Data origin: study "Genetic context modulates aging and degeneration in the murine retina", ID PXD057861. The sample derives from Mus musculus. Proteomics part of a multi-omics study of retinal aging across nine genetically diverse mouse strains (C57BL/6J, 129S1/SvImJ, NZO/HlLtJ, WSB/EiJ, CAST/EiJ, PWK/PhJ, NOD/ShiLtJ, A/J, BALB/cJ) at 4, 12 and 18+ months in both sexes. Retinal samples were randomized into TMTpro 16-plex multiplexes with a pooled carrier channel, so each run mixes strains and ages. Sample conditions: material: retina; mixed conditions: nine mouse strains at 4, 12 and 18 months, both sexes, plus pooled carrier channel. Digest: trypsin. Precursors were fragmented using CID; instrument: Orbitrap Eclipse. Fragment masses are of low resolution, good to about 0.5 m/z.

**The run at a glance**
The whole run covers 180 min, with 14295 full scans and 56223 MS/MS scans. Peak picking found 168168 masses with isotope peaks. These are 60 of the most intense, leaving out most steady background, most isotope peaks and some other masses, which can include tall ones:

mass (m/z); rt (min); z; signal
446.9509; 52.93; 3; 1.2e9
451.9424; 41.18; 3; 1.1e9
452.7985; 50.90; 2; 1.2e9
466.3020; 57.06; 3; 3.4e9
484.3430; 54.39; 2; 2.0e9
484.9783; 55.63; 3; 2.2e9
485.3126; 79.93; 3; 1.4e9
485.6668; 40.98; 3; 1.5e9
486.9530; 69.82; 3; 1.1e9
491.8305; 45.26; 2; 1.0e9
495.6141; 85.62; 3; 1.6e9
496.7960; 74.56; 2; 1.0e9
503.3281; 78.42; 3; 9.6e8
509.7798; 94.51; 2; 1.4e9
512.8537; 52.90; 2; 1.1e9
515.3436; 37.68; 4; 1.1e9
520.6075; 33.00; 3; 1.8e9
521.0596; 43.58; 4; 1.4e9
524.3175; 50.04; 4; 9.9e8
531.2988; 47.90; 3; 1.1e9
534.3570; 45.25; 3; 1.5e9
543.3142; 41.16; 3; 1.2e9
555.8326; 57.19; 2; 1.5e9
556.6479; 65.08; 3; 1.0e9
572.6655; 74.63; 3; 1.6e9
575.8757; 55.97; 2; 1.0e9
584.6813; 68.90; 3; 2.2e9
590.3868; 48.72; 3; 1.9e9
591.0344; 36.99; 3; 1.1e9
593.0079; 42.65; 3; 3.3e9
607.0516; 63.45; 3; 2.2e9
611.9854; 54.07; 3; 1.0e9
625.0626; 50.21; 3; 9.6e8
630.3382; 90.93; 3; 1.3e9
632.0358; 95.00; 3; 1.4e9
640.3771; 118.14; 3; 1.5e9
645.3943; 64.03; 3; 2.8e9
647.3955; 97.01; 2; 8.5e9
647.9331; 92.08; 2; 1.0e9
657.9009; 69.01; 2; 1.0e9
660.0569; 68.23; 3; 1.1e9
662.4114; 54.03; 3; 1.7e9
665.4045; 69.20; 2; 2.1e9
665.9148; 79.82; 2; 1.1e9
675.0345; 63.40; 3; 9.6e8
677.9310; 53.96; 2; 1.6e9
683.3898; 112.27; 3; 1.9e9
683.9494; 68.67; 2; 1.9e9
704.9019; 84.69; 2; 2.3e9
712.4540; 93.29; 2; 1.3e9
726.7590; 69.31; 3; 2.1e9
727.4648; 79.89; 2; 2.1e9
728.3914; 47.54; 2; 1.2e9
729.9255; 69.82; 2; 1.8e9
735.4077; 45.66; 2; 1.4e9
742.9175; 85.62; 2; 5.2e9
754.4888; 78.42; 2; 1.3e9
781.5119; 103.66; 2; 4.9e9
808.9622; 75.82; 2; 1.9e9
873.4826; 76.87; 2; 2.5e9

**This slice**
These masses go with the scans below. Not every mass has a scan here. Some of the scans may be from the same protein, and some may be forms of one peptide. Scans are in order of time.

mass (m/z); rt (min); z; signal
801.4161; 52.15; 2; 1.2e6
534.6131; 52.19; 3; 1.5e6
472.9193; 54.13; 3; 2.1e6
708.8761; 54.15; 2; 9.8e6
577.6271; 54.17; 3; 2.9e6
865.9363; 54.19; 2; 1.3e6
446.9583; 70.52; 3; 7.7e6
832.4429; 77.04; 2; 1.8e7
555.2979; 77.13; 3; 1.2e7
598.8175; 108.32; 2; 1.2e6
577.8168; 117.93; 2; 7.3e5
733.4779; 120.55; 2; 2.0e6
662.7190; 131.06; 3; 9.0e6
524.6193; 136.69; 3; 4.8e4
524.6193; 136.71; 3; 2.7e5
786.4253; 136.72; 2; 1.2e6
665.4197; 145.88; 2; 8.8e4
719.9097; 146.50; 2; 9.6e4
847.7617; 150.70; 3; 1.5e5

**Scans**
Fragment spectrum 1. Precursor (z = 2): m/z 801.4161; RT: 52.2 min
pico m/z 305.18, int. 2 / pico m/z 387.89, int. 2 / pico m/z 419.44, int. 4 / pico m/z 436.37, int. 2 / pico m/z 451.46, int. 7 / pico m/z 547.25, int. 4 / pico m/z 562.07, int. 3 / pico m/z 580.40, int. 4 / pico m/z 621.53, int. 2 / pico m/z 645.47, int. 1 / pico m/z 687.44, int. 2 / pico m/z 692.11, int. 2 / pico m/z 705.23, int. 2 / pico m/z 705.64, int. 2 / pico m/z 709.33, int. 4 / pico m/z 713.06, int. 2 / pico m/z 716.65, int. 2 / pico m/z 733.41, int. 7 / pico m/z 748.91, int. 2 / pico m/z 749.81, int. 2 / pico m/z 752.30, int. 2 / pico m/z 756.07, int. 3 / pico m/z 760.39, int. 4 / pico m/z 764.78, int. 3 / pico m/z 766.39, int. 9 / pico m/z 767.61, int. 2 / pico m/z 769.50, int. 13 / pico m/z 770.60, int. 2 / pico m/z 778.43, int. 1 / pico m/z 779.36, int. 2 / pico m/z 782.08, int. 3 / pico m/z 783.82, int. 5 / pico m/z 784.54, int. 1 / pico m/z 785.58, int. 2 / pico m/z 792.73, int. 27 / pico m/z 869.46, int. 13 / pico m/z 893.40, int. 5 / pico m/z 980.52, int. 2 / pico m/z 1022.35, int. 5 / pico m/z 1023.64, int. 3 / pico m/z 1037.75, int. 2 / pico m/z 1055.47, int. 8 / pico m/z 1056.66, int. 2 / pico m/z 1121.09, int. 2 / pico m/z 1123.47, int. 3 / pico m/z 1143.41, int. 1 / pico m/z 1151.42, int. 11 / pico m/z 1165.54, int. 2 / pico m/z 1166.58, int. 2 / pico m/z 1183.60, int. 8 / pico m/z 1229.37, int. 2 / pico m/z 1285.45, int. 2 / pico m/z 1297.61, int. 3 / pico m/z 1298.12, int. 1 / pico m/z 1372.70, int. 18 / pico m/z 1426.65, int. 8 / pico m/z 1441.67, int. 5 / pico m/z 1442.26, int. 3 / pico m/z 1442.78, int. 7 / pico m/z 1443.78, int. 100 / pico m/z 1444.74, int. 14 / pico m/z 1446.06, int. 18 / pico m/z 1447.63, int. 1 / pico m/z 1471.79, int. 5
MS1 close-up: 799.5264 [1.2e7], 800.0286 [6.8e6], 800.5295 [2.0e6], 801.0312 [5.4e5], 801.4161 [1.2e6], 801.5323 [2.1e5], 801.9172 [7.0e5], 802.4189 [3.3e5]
Explained peaks: y1 +K[+304.2071] at 451.46 | y2 +E at 580.40 | y3 +E at 709.33 | y4 +C[+57.0215] at 869.46 | y5 +W at 1055.47 | y6 +Q at 1183.60 | b1 +[+304.2071]-N at 419.44 | b2 +Q at 547.25 | b3 +W at 733.41 | b4 +C[+57.0215] at 893.40 | b5 +E at 1022.35 | b6 +E at 1151.42 | y6-NH3 at 1166.58 | a3 at 705.23 | a6 at 1123.47 | precursor-H2O^2+ at 792.73 | y5 13C at 1056.66
Leading candidate: [+304.2071]-NQWC[+57.0215]EEK[+304.2071] [99%]

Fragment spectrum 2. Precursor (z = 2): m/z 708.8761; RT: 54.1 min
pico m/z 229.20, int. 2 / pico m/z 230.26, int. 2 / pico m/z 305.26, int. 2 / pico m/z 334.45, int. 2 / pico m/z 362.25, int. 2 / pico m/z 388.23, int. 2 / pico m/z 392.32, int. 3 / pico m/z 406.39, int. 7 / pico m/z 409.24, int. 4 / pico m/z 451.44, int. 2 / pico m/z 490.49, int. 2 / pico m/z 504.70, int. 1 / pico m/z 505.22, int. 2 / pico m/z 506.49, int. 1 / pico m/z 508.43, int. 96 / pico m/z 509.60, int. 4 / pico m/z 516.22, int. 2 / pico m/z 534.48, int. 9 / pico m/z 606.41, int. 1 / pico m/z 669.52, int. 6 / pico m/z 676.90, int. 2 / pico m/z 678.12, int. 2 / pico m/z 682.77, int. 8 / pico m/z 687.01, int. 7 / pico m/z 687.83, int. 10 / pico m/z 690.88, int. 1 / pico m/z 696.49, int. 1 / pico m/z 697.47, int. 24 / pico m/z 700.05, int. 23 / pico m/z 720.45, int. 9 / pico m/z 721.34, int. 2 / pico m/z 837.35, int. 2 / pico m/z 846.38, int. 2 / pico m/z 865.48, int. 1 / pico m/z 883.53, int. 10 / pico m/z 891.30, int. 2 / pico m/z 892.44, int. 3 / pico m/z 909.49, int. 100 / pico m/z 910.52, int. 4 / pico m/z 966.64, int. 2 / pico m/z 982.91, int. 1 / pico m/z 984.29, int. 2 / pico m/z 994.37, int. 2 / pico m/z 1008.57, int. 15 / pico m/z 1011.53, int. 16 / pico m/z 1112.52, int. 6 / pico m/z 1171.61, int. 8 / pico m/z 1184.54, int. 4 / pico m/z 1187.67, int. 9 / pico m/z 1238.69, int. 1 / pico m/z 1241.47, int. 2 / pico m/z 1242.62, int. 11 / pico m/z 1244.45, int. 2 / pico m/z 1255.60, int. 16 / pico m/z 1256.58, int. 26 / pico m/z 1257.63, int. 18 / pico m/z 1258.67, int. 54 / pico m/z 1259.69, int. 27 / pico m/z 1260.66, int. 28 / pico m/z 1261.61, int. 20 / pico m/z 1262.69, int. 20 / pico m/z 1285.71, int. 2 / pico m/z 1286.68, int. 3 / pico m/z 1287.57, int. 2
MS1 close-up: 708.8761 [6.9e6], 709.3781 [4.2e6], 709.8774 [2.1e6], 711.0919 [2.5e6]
Explained peaks: y3 +YAR at 409.24 | y4 +V at 508.43 | y6 +PD at 720.45 | y7 +Y at 883.53 | y8 +Q at 1011.53 | b1 +[+304.2071]-T at 406.39 | b2 +Q at 534.48 | b3 +Y at 697.47 | b5 +PD at 909.49 | b6 +V at 1008.57 | b7 +Y at 1171.61 | b8 +A at 1242.62 | y3-NH3 at 392.32 | b5-NH3 at 892.44 | a3 at 669.52 | precursor-H2O^2+ at 700.05 | y4 13C at 509.60 | y6 13C at 721.34 | b5 13C at 910.52
Leading candidate: [+304.2071]-TQYPDVYAR [99%]

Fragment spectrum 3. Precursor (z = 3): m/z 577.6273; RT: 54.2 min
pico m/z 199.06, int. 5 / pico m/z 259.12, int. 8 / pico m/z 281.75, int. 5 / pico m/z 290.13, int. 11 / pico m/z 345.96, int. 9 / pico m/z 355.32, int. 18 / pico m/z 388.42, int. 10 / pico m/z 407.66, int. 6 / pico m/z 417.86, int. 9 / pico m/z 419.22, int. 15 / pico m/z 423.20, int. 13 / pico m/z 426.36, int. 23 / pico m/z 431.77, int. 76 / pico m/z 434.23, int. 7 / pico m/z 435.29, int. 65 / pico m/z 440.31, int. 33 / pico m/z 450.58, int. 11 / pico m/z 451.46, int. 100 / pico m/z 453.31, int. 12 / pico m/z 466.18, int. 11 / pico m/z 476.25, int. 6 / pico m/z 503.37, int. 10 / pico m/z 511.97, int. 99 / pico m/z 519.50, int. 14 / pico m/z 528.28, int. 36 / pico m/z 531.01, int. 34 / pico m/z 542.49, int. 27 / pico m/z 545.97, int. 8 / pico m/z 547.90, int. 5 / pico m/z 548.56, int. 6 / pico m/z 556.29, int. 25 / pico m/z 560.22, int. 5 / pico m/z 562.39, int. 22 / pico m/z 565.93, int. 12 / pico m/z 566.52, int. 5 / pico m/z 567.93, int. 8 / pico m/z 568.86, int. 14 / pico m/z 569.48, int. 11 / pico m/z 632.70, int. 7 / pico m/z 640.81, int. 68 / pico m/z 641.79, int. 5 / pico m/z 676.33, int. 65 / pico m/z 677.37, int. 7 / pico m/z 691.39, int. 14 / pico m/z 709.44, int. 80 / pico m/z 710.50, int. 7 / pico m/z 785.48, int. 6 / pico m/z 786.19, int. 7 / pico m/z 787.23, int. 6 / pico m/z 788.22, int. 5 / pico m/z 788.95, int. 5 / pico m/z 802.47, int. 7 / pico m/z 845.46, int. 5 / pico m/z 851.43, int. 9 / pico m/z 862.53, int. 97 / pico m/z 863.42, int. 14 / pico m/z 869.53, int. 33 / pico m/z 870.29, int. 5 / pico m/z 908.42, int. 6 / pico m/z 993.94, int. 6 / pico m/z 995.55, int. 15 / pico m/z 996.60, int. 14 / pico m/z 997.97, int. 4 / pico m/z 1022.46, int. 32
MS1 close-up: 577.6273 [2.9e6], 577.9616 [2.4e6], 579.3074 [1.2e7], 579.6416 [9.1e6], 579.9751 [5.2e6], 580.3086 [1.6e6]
Against scan 1, this peptide measures about 129.04 Da heavier. The peaks in common include that scan's y1, y3 and y4. Moved by the same mass: scan 1's b2 to 676.33 (b3 here), b3 to 862.53 (b4 here), b4 to 1022.46 (b5 here).
Explained peaks: y1 +K[+304.2071] at 451.46 | y3 +EE at 709.44 | y3^2+ at 355.32 | y4 +C[+57.0215] at 869.53 | y4^2+ at 435.29 | y5^2+ +W at 528.28 | b1 +[+304.2071]-E at 434.23 | b3 +NQ at 676.33 | b4 +W at 862.53 | b4^2+ at 431.77 | b5 +C[+57.0215] at 1022.46 | b5^2+ at 511.97 | b7^2+ +EE at 640.81 | y2-H2O at 562.39 | y3-H2O at 691.39 | y4-H2O at 851.43 | y4-H2O^2+ at 426.36 | y5-H2O^2+ at 519.50 | b4-NH3 at 845.46 | b3 13C at 677.37 | y3 13C at 710.50 | b4 13C at 863.42
Leading candidate: [+304.2071]-ENQWC[+57.0215]EEK[+304.2071] [99%]

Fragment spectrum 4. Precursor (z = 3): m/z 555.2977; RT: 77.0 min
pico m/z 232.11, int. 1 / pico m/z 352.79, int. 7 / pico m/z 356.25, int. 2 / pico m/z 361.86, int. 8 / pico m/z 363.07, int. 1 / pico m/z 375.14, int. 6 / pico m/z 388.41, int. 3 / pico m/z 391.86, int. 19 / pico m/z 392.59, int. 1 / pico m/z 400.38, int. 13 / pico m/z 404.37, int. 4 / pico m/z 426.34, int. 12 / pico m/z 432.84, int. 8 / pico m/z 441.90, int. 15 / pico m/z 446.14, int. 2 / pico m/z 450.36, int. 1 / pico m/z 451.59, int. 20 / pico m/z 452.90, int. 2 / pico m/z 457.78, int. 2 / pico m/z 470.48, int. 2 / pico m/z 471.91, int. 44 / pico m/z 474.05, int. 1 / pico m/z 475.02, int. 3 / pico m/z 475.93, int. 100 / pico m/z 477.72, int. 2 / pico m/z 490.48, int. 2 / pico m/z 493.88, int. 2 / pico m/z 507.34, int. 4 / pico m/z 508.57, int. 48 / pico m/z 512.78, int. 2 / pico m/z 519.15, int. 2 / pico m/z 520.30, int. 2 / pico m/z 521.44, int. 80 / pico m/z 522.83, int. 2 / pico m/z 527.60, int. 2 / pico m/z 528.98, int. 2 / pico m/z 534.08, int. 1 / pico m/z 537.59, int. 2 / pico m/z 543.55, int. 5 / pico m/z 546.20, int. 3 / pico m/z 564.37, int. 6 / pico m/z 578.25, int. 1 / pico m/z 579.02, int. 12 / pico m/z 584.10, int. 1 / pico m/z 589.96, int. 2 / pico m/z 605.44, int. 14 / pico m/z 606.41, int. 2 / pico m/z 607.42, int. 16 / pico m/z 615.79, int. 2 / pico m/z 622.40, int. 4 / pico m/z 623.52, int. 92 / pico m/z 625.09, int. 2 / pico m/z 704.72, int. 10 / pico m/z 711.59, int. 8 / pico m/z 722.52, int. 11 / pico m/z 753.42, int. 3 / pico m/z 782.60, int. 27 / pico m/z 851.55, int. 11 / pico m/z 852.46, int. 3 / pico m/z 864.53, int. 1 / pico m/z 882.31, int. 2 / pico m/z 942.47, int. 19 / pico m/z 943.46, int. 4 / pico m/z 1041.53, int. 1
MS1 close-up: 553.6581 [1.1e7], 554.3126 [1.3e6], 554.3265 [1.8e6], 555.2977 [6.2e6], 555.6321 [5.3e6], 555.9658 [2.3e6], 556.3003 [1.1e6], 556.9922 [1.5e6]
Explained peaks: y1 +K[+304.2071] at 451.59 | y2 +G at 508.57 | y3 +D at 623.52 | y4 +V at 722.52 | y4^2+ at 361.86 | y5^2+ +C[+57.0215] at 441.90 | b1 +[+304.2071]-V at 404.37 | b2 +C[+57.0215] at 564.37 | b3 +F at 711.59 | b4 +A at 782.60 | b4^2+ at 391.86 | b5 +C[+57.0215] at 942.47 | b5^2+ at 471.91 | b6^2+ +V at 521.44 | b7^2+ +D at 579.02 | b8^2+ +G at 607.42 | y3-H2O at 605.44 | y5-H2O^2+ at 432.84 | y3-H2O 13C at 606.41 | b5 13C at 943.46
Leading candidate: [+304.2071]-VC[+57.0215]FAC[+57.0215]VDGK[+304.2071] [99%]

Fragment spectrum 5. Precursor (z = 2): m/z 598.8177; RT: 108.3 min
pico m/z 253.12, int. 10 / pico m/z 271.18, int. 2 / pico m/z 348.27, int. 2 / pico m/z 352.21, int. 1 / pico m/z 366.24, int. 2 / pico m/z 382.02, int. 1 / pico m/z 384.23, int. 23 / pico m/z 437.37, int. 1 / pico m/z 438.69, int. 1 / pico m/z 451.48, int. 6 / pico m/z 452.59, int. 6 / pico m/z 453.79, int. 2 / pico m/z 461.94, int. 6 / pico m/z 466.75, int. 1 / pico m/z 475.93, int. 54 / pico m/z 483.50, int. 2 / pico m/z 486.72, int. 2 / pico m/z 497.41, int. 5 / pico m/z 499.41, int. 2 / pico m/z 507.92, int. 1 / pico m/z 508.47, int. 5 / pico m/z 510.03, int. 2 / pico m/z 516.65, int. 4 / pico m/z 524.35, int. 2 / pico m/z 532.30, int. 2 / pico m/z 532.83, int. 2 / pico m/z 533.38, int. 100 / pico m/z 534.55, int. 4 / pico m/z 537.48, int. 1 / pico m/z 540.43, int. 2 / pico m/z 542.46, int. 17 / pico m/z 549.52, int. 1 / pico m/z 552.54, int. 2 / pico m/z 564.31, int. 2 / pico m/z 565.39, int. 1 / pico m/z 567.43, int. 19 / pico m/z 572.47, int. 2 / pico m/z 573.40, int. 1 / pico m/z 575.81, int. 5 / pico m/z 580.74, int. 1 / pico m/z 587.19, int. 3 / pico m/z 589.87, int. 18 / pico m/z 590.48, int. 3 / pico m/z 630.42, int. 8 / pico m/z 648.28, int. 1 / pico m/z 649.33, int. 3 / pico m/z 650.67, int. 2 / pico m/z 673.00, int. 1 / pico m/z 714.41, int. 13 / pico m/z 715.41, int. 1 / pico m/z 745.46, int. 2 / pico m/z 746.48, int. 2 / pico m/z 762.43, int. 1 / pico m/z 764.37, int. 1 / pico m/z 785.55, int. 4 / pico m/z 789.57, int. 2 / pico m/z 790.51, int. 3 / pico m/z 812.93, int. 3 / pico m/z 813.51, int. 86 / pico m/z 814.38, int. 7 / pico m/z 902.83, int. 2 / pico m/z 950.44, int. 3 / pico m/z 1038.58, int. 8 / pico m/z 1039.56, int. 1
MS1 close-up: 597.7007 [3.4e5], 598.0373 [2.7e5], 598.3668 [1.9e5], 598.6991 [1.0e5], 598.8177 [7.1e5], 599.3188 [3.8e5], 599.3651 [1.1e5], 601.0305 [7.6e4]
Explained peaks: y3 +HDL at 384.23 | y5 +FV at 630.42 | b2 +[+304.2071]-FD at 567.43 | b3 +F at 714.41 | b4 +V at 813.51 | b5 +H at 950.44 | b5^2+ at 475.93 | b6^2+ +D at 533.38 | y3-H2O at 366.24 | a4 at 785.55 | precursor-H2O^2+ at 589.87 | b3 13C at 715.41 | b4 13C at 814.38
Leading candidate: [+304.2071]-FDFVHDL [99%]

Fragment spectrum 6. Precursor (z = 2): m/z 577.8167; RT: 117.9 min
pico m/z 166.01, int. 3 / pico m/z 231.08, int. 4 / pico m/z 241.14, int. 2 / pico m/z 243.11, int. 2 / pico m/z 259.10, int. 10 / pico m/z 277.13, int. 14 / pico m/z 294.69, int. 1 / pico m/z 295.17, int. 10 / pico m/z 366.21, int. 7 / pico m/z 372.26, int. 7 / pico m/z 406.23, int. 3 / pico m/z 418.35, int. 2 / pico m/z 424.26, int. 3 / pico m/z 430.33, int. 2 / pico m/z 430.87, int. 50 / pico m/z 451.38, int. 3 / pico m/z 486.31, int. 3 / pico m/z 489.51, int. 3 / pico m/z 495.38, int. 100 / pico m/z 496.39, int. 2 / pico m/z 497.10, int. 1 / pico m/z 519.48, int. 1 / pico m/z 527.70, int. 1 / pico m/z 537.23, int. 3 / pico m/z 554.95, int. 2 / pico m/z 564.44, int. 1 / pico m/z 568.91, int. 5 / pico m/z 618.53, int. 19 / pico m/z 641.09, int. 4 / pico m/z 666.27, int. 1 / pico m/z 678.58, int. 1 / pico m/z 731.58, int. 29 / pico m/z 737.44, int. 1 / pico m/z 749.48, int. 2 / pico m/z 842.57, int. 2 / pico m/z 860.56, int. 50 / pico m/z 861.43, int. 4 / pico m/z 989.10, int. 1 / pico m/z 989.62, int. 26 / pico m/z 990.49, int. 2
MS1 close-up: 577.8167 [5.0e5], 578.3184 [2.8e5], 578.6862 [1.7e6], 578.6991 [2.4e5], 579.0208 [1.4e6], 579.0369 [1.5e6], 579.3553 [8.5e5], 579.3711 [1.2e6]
Explained peaks: y1 +F at 166.01 | y2 +E at 295.17 | y3 +E at 424.26 | y4 +L at 537.23 | b1 +[+304.2071]-L at 418.35 | b2 +A at 489.51 | b3 +E at 618.53 | b4 +L at 731.58 | b5 +E at 860.56 | b6 +E at 989.62 | y2-H2O at 277.13 | y3-H2O at 406.23 | b5-H2O at 842.57 | precursor-H2O^2+ at 568.91 | b5 13C at 861.43 | b6 13C at 990.49
Leading candidate: [+304.2071]-LAELEEF [99%]

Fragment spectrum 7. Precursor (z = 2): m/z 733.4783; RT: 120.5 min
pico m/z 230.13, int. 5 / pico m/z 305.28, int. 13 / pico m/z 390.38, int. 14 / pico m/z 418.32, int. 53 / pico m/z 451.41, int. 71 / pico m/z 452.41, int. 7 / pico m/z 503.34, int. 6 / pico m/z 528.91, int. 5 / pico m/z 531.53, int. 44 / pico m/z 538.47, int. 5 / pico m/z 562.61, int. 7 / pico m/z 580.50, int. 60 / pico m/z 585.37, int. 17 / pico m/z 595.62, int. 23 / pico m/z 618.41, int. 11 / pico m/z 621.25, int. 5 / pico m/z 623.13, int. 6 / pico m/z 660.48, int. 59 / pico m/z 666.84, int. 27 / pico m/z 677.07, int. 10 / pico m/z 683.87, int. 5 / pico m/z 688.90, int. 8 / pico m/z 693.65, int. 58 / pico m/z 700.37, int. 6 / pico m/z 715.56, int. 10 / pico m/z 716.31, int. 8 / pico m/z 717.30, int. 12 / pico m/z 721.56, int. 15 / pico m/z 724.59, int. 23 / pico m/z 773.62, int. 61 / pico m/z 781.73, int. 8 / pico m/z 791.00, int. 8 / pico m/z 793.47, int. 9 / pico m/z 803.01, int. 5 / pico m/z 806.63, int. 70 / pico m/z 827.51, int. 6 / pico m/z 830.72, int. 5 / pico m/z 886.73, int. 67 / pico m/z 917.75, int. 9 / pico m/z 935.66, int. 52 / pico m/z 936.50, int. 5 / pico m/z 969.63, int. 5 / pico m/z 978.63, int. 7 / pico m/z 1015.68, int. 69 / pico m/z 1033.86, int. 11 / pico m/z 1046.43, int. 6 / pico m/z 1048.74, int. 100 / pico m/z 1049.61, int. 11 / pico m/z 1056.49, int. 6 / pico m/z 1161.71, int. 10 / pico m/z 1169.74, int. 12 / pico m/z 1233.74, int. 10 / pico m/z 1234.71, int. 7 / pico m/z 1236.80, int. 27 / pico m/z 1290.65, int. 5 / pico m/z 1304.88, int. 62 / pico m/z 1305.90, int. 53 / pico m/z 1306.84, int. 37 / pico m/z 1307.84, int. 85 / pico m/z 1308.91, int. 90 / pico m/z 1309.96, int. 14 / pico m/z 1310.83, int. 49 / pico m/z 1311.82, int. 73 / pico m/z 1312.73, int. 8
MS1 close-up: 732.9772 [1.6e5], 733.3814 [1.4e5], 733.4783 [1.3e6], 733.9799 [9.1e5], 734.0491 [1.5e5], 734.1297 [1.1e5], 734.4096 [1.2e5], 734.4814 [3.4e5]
Explained peaks: y1 +K[+304.2071] at 451.41 | y2 +E at 580.50 | y3 +I at 693.65 | y4 +I at 806.63 | y5 +E at 935.66 | y6 +I at 1048.74 | b1 +[+304.2071]-I at 418.32 | b2 +I at 531.53 | b3 +E at 660.48 | b4 +I at 773.62 | b5 +I at 886.73 | b6 +E at 1015.68 | y5-H2O at 917.75 | a1 at 390.38 | a2 at 503.34 | precursor-H2O^2+ at 724.59 | y1 13C at 452.41 | y5 13C at 936.50 | y6 13C at 1049.61
Leading candidate: [+304.2071]-IIEIIEK[+304.2071] [40%]; [+304.2071]-LIELLEK[+304.2071] [40%]; [+304.2071]-LLELLEK[+304.2071] [5%]; [+304.2071]-LIEILEK[+304.2071] [5%]

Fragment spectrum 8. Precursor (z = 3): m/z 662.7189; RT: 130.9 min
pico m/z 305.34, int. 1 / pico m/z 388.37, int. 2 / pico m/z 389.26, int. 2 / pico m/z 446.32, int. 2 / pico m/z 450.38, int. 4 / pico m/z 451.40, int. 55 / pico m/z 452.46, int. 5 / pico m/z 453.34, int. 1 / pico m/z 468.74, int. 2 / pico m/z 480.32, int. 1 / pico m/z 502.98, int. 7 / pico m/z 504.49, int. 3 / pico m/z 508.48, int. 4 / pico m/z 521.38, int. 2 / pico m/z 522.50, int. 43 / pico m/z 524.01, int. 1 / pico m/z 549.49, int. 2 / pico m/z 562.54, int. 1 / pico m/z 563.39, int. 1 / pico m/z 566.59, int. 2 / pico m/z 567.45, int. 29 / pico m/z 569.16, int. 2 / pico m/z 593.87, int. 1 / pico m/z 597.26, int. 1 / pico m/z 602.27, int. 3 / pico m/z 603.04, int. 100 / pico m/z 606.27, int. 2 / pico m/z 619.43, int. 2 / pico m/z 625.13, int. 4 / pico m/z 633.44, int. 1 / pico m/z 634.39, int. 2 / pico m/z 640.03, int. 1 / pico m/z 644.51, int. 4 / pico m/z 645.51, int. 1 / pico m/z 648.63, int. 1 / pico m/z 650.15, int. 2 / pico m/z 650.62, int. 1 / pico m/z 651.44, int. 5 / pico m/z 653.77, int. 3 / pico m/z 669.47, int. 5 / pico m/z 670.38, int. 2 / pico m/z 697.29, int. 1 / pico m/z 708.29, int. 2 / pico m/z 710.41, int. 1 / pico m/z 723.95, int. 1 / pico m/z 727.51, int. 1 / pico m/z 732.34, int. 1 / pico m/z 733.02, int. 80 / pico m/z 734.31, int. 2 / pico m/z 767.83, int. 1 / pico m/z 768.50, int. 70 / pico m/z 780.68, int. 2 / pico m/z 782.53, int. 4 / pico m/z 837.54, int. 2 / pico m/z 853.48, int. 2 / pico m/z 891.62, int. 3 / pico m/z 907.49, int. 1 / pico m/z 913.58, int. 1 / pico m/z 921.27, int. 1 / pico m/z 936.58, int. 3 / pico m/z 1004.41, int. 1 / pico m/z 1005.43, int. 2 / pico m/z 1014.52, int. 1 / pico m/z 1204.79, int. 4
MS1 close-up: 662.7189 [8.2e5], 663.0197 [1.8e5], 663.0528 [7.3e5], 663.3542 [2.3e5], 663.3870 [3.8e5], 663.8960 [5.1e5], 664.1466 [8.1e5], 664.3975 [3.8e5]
Explained peaks: y1 +K[+304.2071] at 451.40 | y2 +A at 522.50 | y3 +F at 669.47 | y4 +L at 782.53 | y10^2+ at 734.31 | b5 at 891.62 | b6^2+ +L at 502.98 | b7^2+ +E at 567.45 | b8 +A at 1204.79 | b8^2+ at 603.04 | b10^2+ +LF at 733.02 | b11^2+ +A at 768.50 | y2-H2O at 504.49 | y3-H2O at 651.44 | y1 13C at 452.46 | y3 13C at 670.38
Leading candidate: [+304.2071]-SQLEELEALFAK[+304.2071] [99%]

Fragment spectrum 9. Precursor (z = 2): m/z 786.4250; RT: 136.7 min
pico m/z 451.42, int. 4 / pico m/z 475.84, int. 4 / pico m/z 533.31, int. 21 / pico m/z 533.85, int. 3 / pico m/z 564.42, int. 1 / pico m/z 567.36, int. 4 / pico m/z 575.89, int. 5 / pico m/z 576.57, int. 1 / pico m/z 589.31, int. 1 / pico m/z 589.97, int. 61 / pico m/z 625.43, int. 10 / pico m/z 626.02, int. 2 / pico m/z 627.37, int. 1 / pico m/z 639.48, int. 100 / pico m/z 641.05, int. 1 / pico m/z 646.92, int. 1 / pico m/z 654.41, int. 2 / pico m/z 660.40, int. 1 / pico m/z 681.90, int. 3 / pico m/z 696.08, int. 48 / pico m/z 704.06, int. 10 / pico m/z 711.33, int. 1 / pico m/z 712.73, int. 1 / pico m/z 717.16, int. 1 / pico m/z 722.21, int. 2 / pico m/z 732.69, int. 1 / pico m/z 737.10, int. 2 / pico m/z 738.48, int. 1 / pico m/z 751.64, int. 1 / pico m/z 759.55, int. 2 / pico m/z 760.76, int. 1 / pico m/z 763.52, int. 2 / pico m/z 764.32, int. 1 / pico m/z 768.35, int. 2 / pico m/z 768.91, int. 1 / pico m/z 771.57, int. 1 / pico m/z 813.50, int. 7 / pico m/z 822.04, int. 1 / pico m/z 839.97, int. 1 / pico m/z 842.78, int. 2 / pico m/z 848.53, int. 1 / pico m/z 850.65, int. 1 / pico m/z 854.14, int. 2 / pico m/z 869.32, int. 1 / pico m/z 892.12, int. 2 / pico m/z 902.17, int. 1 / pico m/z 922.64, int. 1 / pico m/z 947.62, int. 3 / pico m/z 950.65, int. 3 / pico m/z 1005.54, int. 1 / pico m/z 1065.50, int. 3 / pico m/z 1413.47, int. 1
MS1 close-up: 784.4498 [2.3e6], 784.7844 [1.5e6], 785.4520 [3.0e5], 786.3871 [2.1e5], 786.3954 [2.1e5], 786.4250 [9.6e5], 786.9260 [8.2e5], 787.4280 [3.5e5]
Compared with scan 5, the neutral mass is about 375.21 Da heavier. Shared peaks include that scan's b2, b4, b5, b5^2+ and b6^2+.
Explained peaks: b2 +[+304.2071]-FD at 567.36 | b4 +FV at 813.50 | b5 +H at 950.65 | b5^2+ at 475.84 | b6 +D at 1065.50 | b6^2+ at 533.31 | b7^2+ +L at 589.97 | b8^2+ +V at 639.48 | b9^2+ +L at 696.08
Leading candidate: [+304.2071]-FDFVHDLVLY [99%]

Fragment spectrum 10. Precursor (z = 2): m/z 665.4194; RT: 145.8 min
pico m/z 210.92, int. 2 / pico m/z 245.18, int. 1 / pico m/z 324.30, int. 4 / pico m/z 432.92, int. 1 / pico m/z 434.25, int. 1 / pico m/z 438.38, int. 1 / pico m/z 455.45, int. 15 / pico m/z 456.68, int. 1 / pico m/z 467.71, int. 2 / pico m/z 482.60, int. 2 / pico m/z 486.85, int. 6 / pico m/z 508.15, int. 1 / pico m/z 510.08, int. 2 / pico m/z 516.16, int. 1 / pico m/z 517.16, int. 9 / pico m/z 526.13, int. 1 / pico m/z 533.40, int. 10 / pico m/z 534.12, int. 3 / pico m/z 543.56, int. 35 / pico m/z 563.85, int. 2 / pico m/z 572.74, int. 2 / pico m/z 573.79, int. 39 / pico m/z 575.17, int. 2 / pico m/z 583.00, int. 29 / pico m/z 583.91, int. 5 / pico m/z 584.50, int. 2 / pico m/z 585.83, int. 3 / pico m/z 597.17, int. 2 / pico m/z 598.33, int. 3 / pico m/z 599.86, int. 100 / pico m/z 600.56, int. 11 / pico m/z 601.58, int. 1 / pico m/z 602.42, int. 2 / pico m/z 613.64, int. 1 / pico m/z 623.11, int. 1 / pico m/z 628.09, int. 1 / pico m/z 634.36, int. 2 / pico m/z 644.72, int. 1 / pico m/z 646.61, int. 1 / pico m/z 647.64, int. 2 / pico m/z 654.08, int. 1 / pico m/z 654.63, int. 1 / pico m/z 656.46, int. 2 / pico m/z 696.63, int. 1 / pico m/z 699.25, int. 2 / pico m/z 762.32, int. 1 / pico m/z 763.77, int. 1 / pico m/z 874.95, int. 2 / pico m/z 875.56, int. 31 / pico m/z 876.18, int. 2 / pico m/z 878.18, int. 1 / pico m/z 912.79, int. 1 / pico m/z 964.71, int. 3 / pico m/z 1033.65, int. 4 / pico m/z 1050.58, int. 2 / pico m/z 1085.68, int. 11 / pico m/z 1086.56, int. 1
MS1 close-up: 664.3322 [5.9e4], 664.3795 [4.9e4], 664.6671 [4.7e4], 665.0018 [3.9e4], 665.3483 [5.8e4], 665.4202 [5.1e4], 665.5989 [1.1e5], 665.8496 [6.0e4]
Explained peaks: y4 at 455.45 | b5 at 875.56 | b7 +PL at 1085.68 | precursor-H2O^2+ at 656.46 | b7 13C at 1086.56
Leading candidate: [+304.2071]-LTDQLPLII [70%]

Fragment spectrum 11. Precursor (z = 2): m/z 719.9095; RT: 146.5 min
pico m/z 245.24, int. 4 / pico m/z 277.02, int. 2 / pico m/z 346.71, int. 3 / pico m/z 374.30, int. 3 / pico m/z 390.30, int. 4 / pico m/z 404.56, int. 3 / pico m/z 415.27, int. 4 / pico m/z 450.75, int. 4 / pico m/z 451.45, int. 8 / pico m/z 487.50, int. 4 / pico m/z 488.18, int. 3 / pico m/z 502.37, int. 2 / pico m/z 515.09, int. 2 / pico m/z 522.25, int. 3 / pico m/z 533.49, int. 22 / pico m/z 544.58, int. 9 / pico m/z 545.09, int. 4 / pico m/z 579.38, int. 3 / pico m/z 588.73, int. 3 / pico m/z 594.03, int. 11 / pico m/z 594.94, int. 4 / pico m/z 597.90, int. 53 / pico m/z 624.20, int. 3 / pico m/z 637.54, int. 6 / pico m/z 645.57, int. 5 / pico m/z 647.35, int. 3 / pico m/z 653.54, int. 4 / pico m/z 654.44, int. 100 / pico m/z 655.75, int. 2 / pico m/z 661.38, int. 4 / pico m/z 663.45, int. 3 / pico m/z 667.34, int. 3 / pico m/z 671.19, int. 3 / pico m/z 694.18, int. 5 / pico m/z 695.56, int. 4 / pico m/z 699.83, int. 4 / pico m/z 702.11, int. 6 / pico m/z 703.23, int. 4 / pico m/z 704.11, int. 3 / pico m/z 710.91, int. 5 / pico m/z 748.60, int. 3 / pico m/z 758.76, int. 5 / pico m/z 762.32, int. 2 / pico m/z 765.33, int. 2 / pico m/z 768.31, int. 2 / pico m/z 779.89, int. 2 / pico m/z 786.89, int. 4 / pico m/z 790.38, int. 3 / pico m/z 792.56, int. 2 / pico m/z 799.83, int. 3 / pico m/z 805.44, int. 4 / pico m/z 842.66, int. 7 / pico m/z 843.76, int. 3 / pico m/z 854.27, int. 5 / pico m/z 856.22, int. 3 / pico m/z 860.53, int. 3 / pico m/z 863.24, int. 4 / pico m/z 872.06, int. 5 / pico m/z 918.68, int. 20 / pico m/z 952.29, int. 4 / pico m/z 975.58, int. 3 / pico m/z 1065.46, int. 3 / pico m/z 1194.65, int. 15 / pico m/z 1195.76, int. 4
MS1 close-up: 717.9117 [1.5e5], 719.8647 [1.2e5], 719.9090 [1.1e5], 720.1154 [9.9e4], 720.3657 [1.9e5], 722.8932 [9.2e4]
Explained peaks: y2 +LI at 245.24 | y3 +E at 374.30 | y7 at 792.56 | b3 +[+304.2071]-VDQ at 647.35 | b5 +GT at 805.44 | b6 +L at 918.68 | b8 +FE at 1194.65 | b8 13C at 1195.76
Leading candidate: [+304.2071]-VDQGTLFELI [90%]

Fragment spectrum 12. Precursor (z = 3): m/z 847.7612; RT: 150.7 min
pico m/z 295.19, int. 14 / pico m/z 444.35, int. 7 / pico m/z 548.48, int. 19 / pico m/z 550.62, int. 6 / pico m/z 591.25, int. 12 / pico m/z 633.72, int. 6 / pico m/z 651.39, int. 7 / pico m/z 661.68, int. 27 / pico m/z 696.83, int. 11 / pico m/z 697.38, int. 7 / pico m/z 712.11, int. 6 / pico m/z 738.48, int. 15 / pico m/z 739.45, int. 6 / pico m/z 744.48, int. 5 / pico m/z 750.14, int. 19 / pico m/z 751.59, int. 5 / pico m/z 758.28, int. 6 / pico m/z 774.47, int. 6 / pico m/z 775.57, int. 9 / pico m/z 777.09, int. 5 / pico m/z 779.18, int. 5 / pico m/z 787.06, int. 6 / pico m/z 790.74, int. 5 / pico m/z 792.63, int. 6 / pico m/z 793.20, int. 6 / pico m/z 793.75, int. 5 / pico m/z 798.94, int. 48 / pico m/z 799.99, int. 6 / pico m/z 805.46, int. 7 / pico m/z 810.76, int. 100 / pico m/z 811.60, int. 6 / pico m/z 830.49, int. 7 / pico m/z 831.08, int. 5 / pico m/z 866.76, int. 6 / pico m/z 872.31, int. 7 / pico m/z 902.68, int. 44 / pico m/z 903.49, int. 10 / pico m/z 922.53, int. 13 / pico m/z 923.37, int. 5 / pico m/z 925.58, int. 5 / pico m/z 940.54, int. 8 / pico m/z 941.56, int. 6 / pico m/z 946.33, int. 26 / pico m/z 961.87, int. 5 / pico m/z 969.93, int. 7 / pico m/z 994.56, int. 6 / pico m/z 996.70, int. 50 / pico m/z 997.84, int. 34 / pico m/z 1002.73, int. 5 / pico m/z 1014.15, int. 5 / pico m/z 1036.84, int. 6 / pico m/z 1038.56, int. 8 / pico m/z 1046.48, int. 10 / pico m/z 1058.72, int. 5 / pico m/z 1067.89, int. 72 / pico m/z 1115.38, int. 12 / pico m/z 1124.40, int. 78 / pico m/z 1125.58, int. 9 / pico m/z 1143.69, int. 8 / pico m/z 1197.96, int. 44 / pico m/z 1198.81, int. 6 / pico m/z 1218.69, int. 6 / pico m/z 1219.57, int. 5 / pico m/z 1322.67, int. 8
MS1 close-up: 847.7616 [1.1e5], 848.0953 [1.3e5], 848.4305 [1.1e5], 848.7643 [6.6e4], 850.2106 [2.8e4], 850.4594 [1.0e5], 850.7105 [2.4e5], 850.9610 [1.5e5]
Explained peaks: y2 +FE at 295.19 | y5 +NEL at 651.39 | y6 +S at 738.48 | y8 +AI at 922.53 | b5 at 925.58 | b6 +A at 996.70 | b9^2+ +PDI at 661.68 | b10^2+ +A at 696.83 | b14^2+ at 902.68 | b15^2+ +S at 946.33 | b17^2+ +NE at 1067.89 | b18^2+ +L at 1124.40 | b19^2+ +F at 1197.96 | b4-H2O at 792.63 | b18-H2O^2+ at 1115.38 | b12^2+ or b4 at 810.76 | y6 13C at 739.45 | y8 13C at 923.37 | b6 13C at 997.84
Leading candidate: [+304.2071]-LDNYDAPDIANIAISNELFE [90%]

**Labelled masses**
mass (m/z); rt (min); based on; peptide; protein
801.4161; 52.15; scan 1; [+304.2071]-NQWC[+57.0215]EEK[+304.2071]; Skp1
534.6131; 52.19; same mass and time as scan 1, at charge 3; [+304.2071]-NQWC[+57.0215]EEK[+304.2071]; Skp1
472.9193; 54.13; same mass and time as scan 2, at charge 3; [+304.2071]-TQYPDVYAR; Crx
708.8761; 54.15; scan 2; [+304.2071]-TQYPDVYAR; Crx
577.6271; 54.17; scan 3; [+304.2071]-ENQWC[+57.0215]EEK[+304.2071]; Skp1
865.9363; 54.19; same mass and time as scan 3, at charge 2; [+304.2071]-ENQWC[+57.0215]EEK[+304.2071]; Skp1
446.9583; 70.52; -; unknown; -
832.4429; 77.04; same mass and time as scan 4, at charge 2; [+304.2071]-VC[+57.0215]FAC[+57.0215]VDGK[+304.2071]; Cltc
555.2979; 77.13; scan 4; [+304.2071]-VC[+57.0215]FAC[+57.0215]VDGK[+304.2071]; Cltc
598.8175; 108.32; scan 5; [+304.2071]-FDFVHDL; Cltc
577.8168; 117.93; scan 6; [+304.2071]-LAELEEF; Cltc (or a close relative)
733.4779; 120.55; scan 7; [+304.2071]-IIEIIEK[+304.2071] (I or L uncertain); Cltc (or a close relative)
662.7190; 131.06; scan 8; [+304.2071]-SQLEELEALFAK[+304.2071]; Crx
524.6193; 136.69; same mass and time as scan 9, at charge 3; [+304.2071]-FDFVHDLVLY; Cltc
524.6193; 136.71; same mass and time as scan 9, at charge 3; [+304.2071]-FDFVHDLVLY; Cltc
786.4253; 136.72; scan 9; [+304.2071]-FDFVHDLVLY; Cltc
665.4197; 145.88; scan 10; [+304.2071]-LTDQLPLII (uncertain); Cltc, if the peptide is right
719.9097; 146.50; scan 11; [+304.2071]-VDQGTLFELI; Skp1
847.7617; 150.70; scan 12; [+304.2071]-LDNYDAPDIANIAISNELFE; Cltc

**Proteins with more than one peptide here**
- Scans 1, 3 and 11: 3 peptides of S-phase kinase-associated protein 1 (Skp1, Q9WTX5). These scans cover residues 95-104 and 156-163 of its 163 residues.
- Scans 2 and 8: 2 peptides of Cone-rod homeobox protein (Crx, O54751). These scans cover residues 49-69 of its 299 residues.
- Scans 4, 5, 6, 7, 9 and 12: 6 peptides of Clathrin heavy chain 1 (Cltc, Q68FD5). These scans cover residues 781-790, 1004-1010, 1047-1066, 1183-1189 and 1256-1264 of its 1675 residues. 2 of the peptides could also come from a close relative. Scan 10 may belong here too.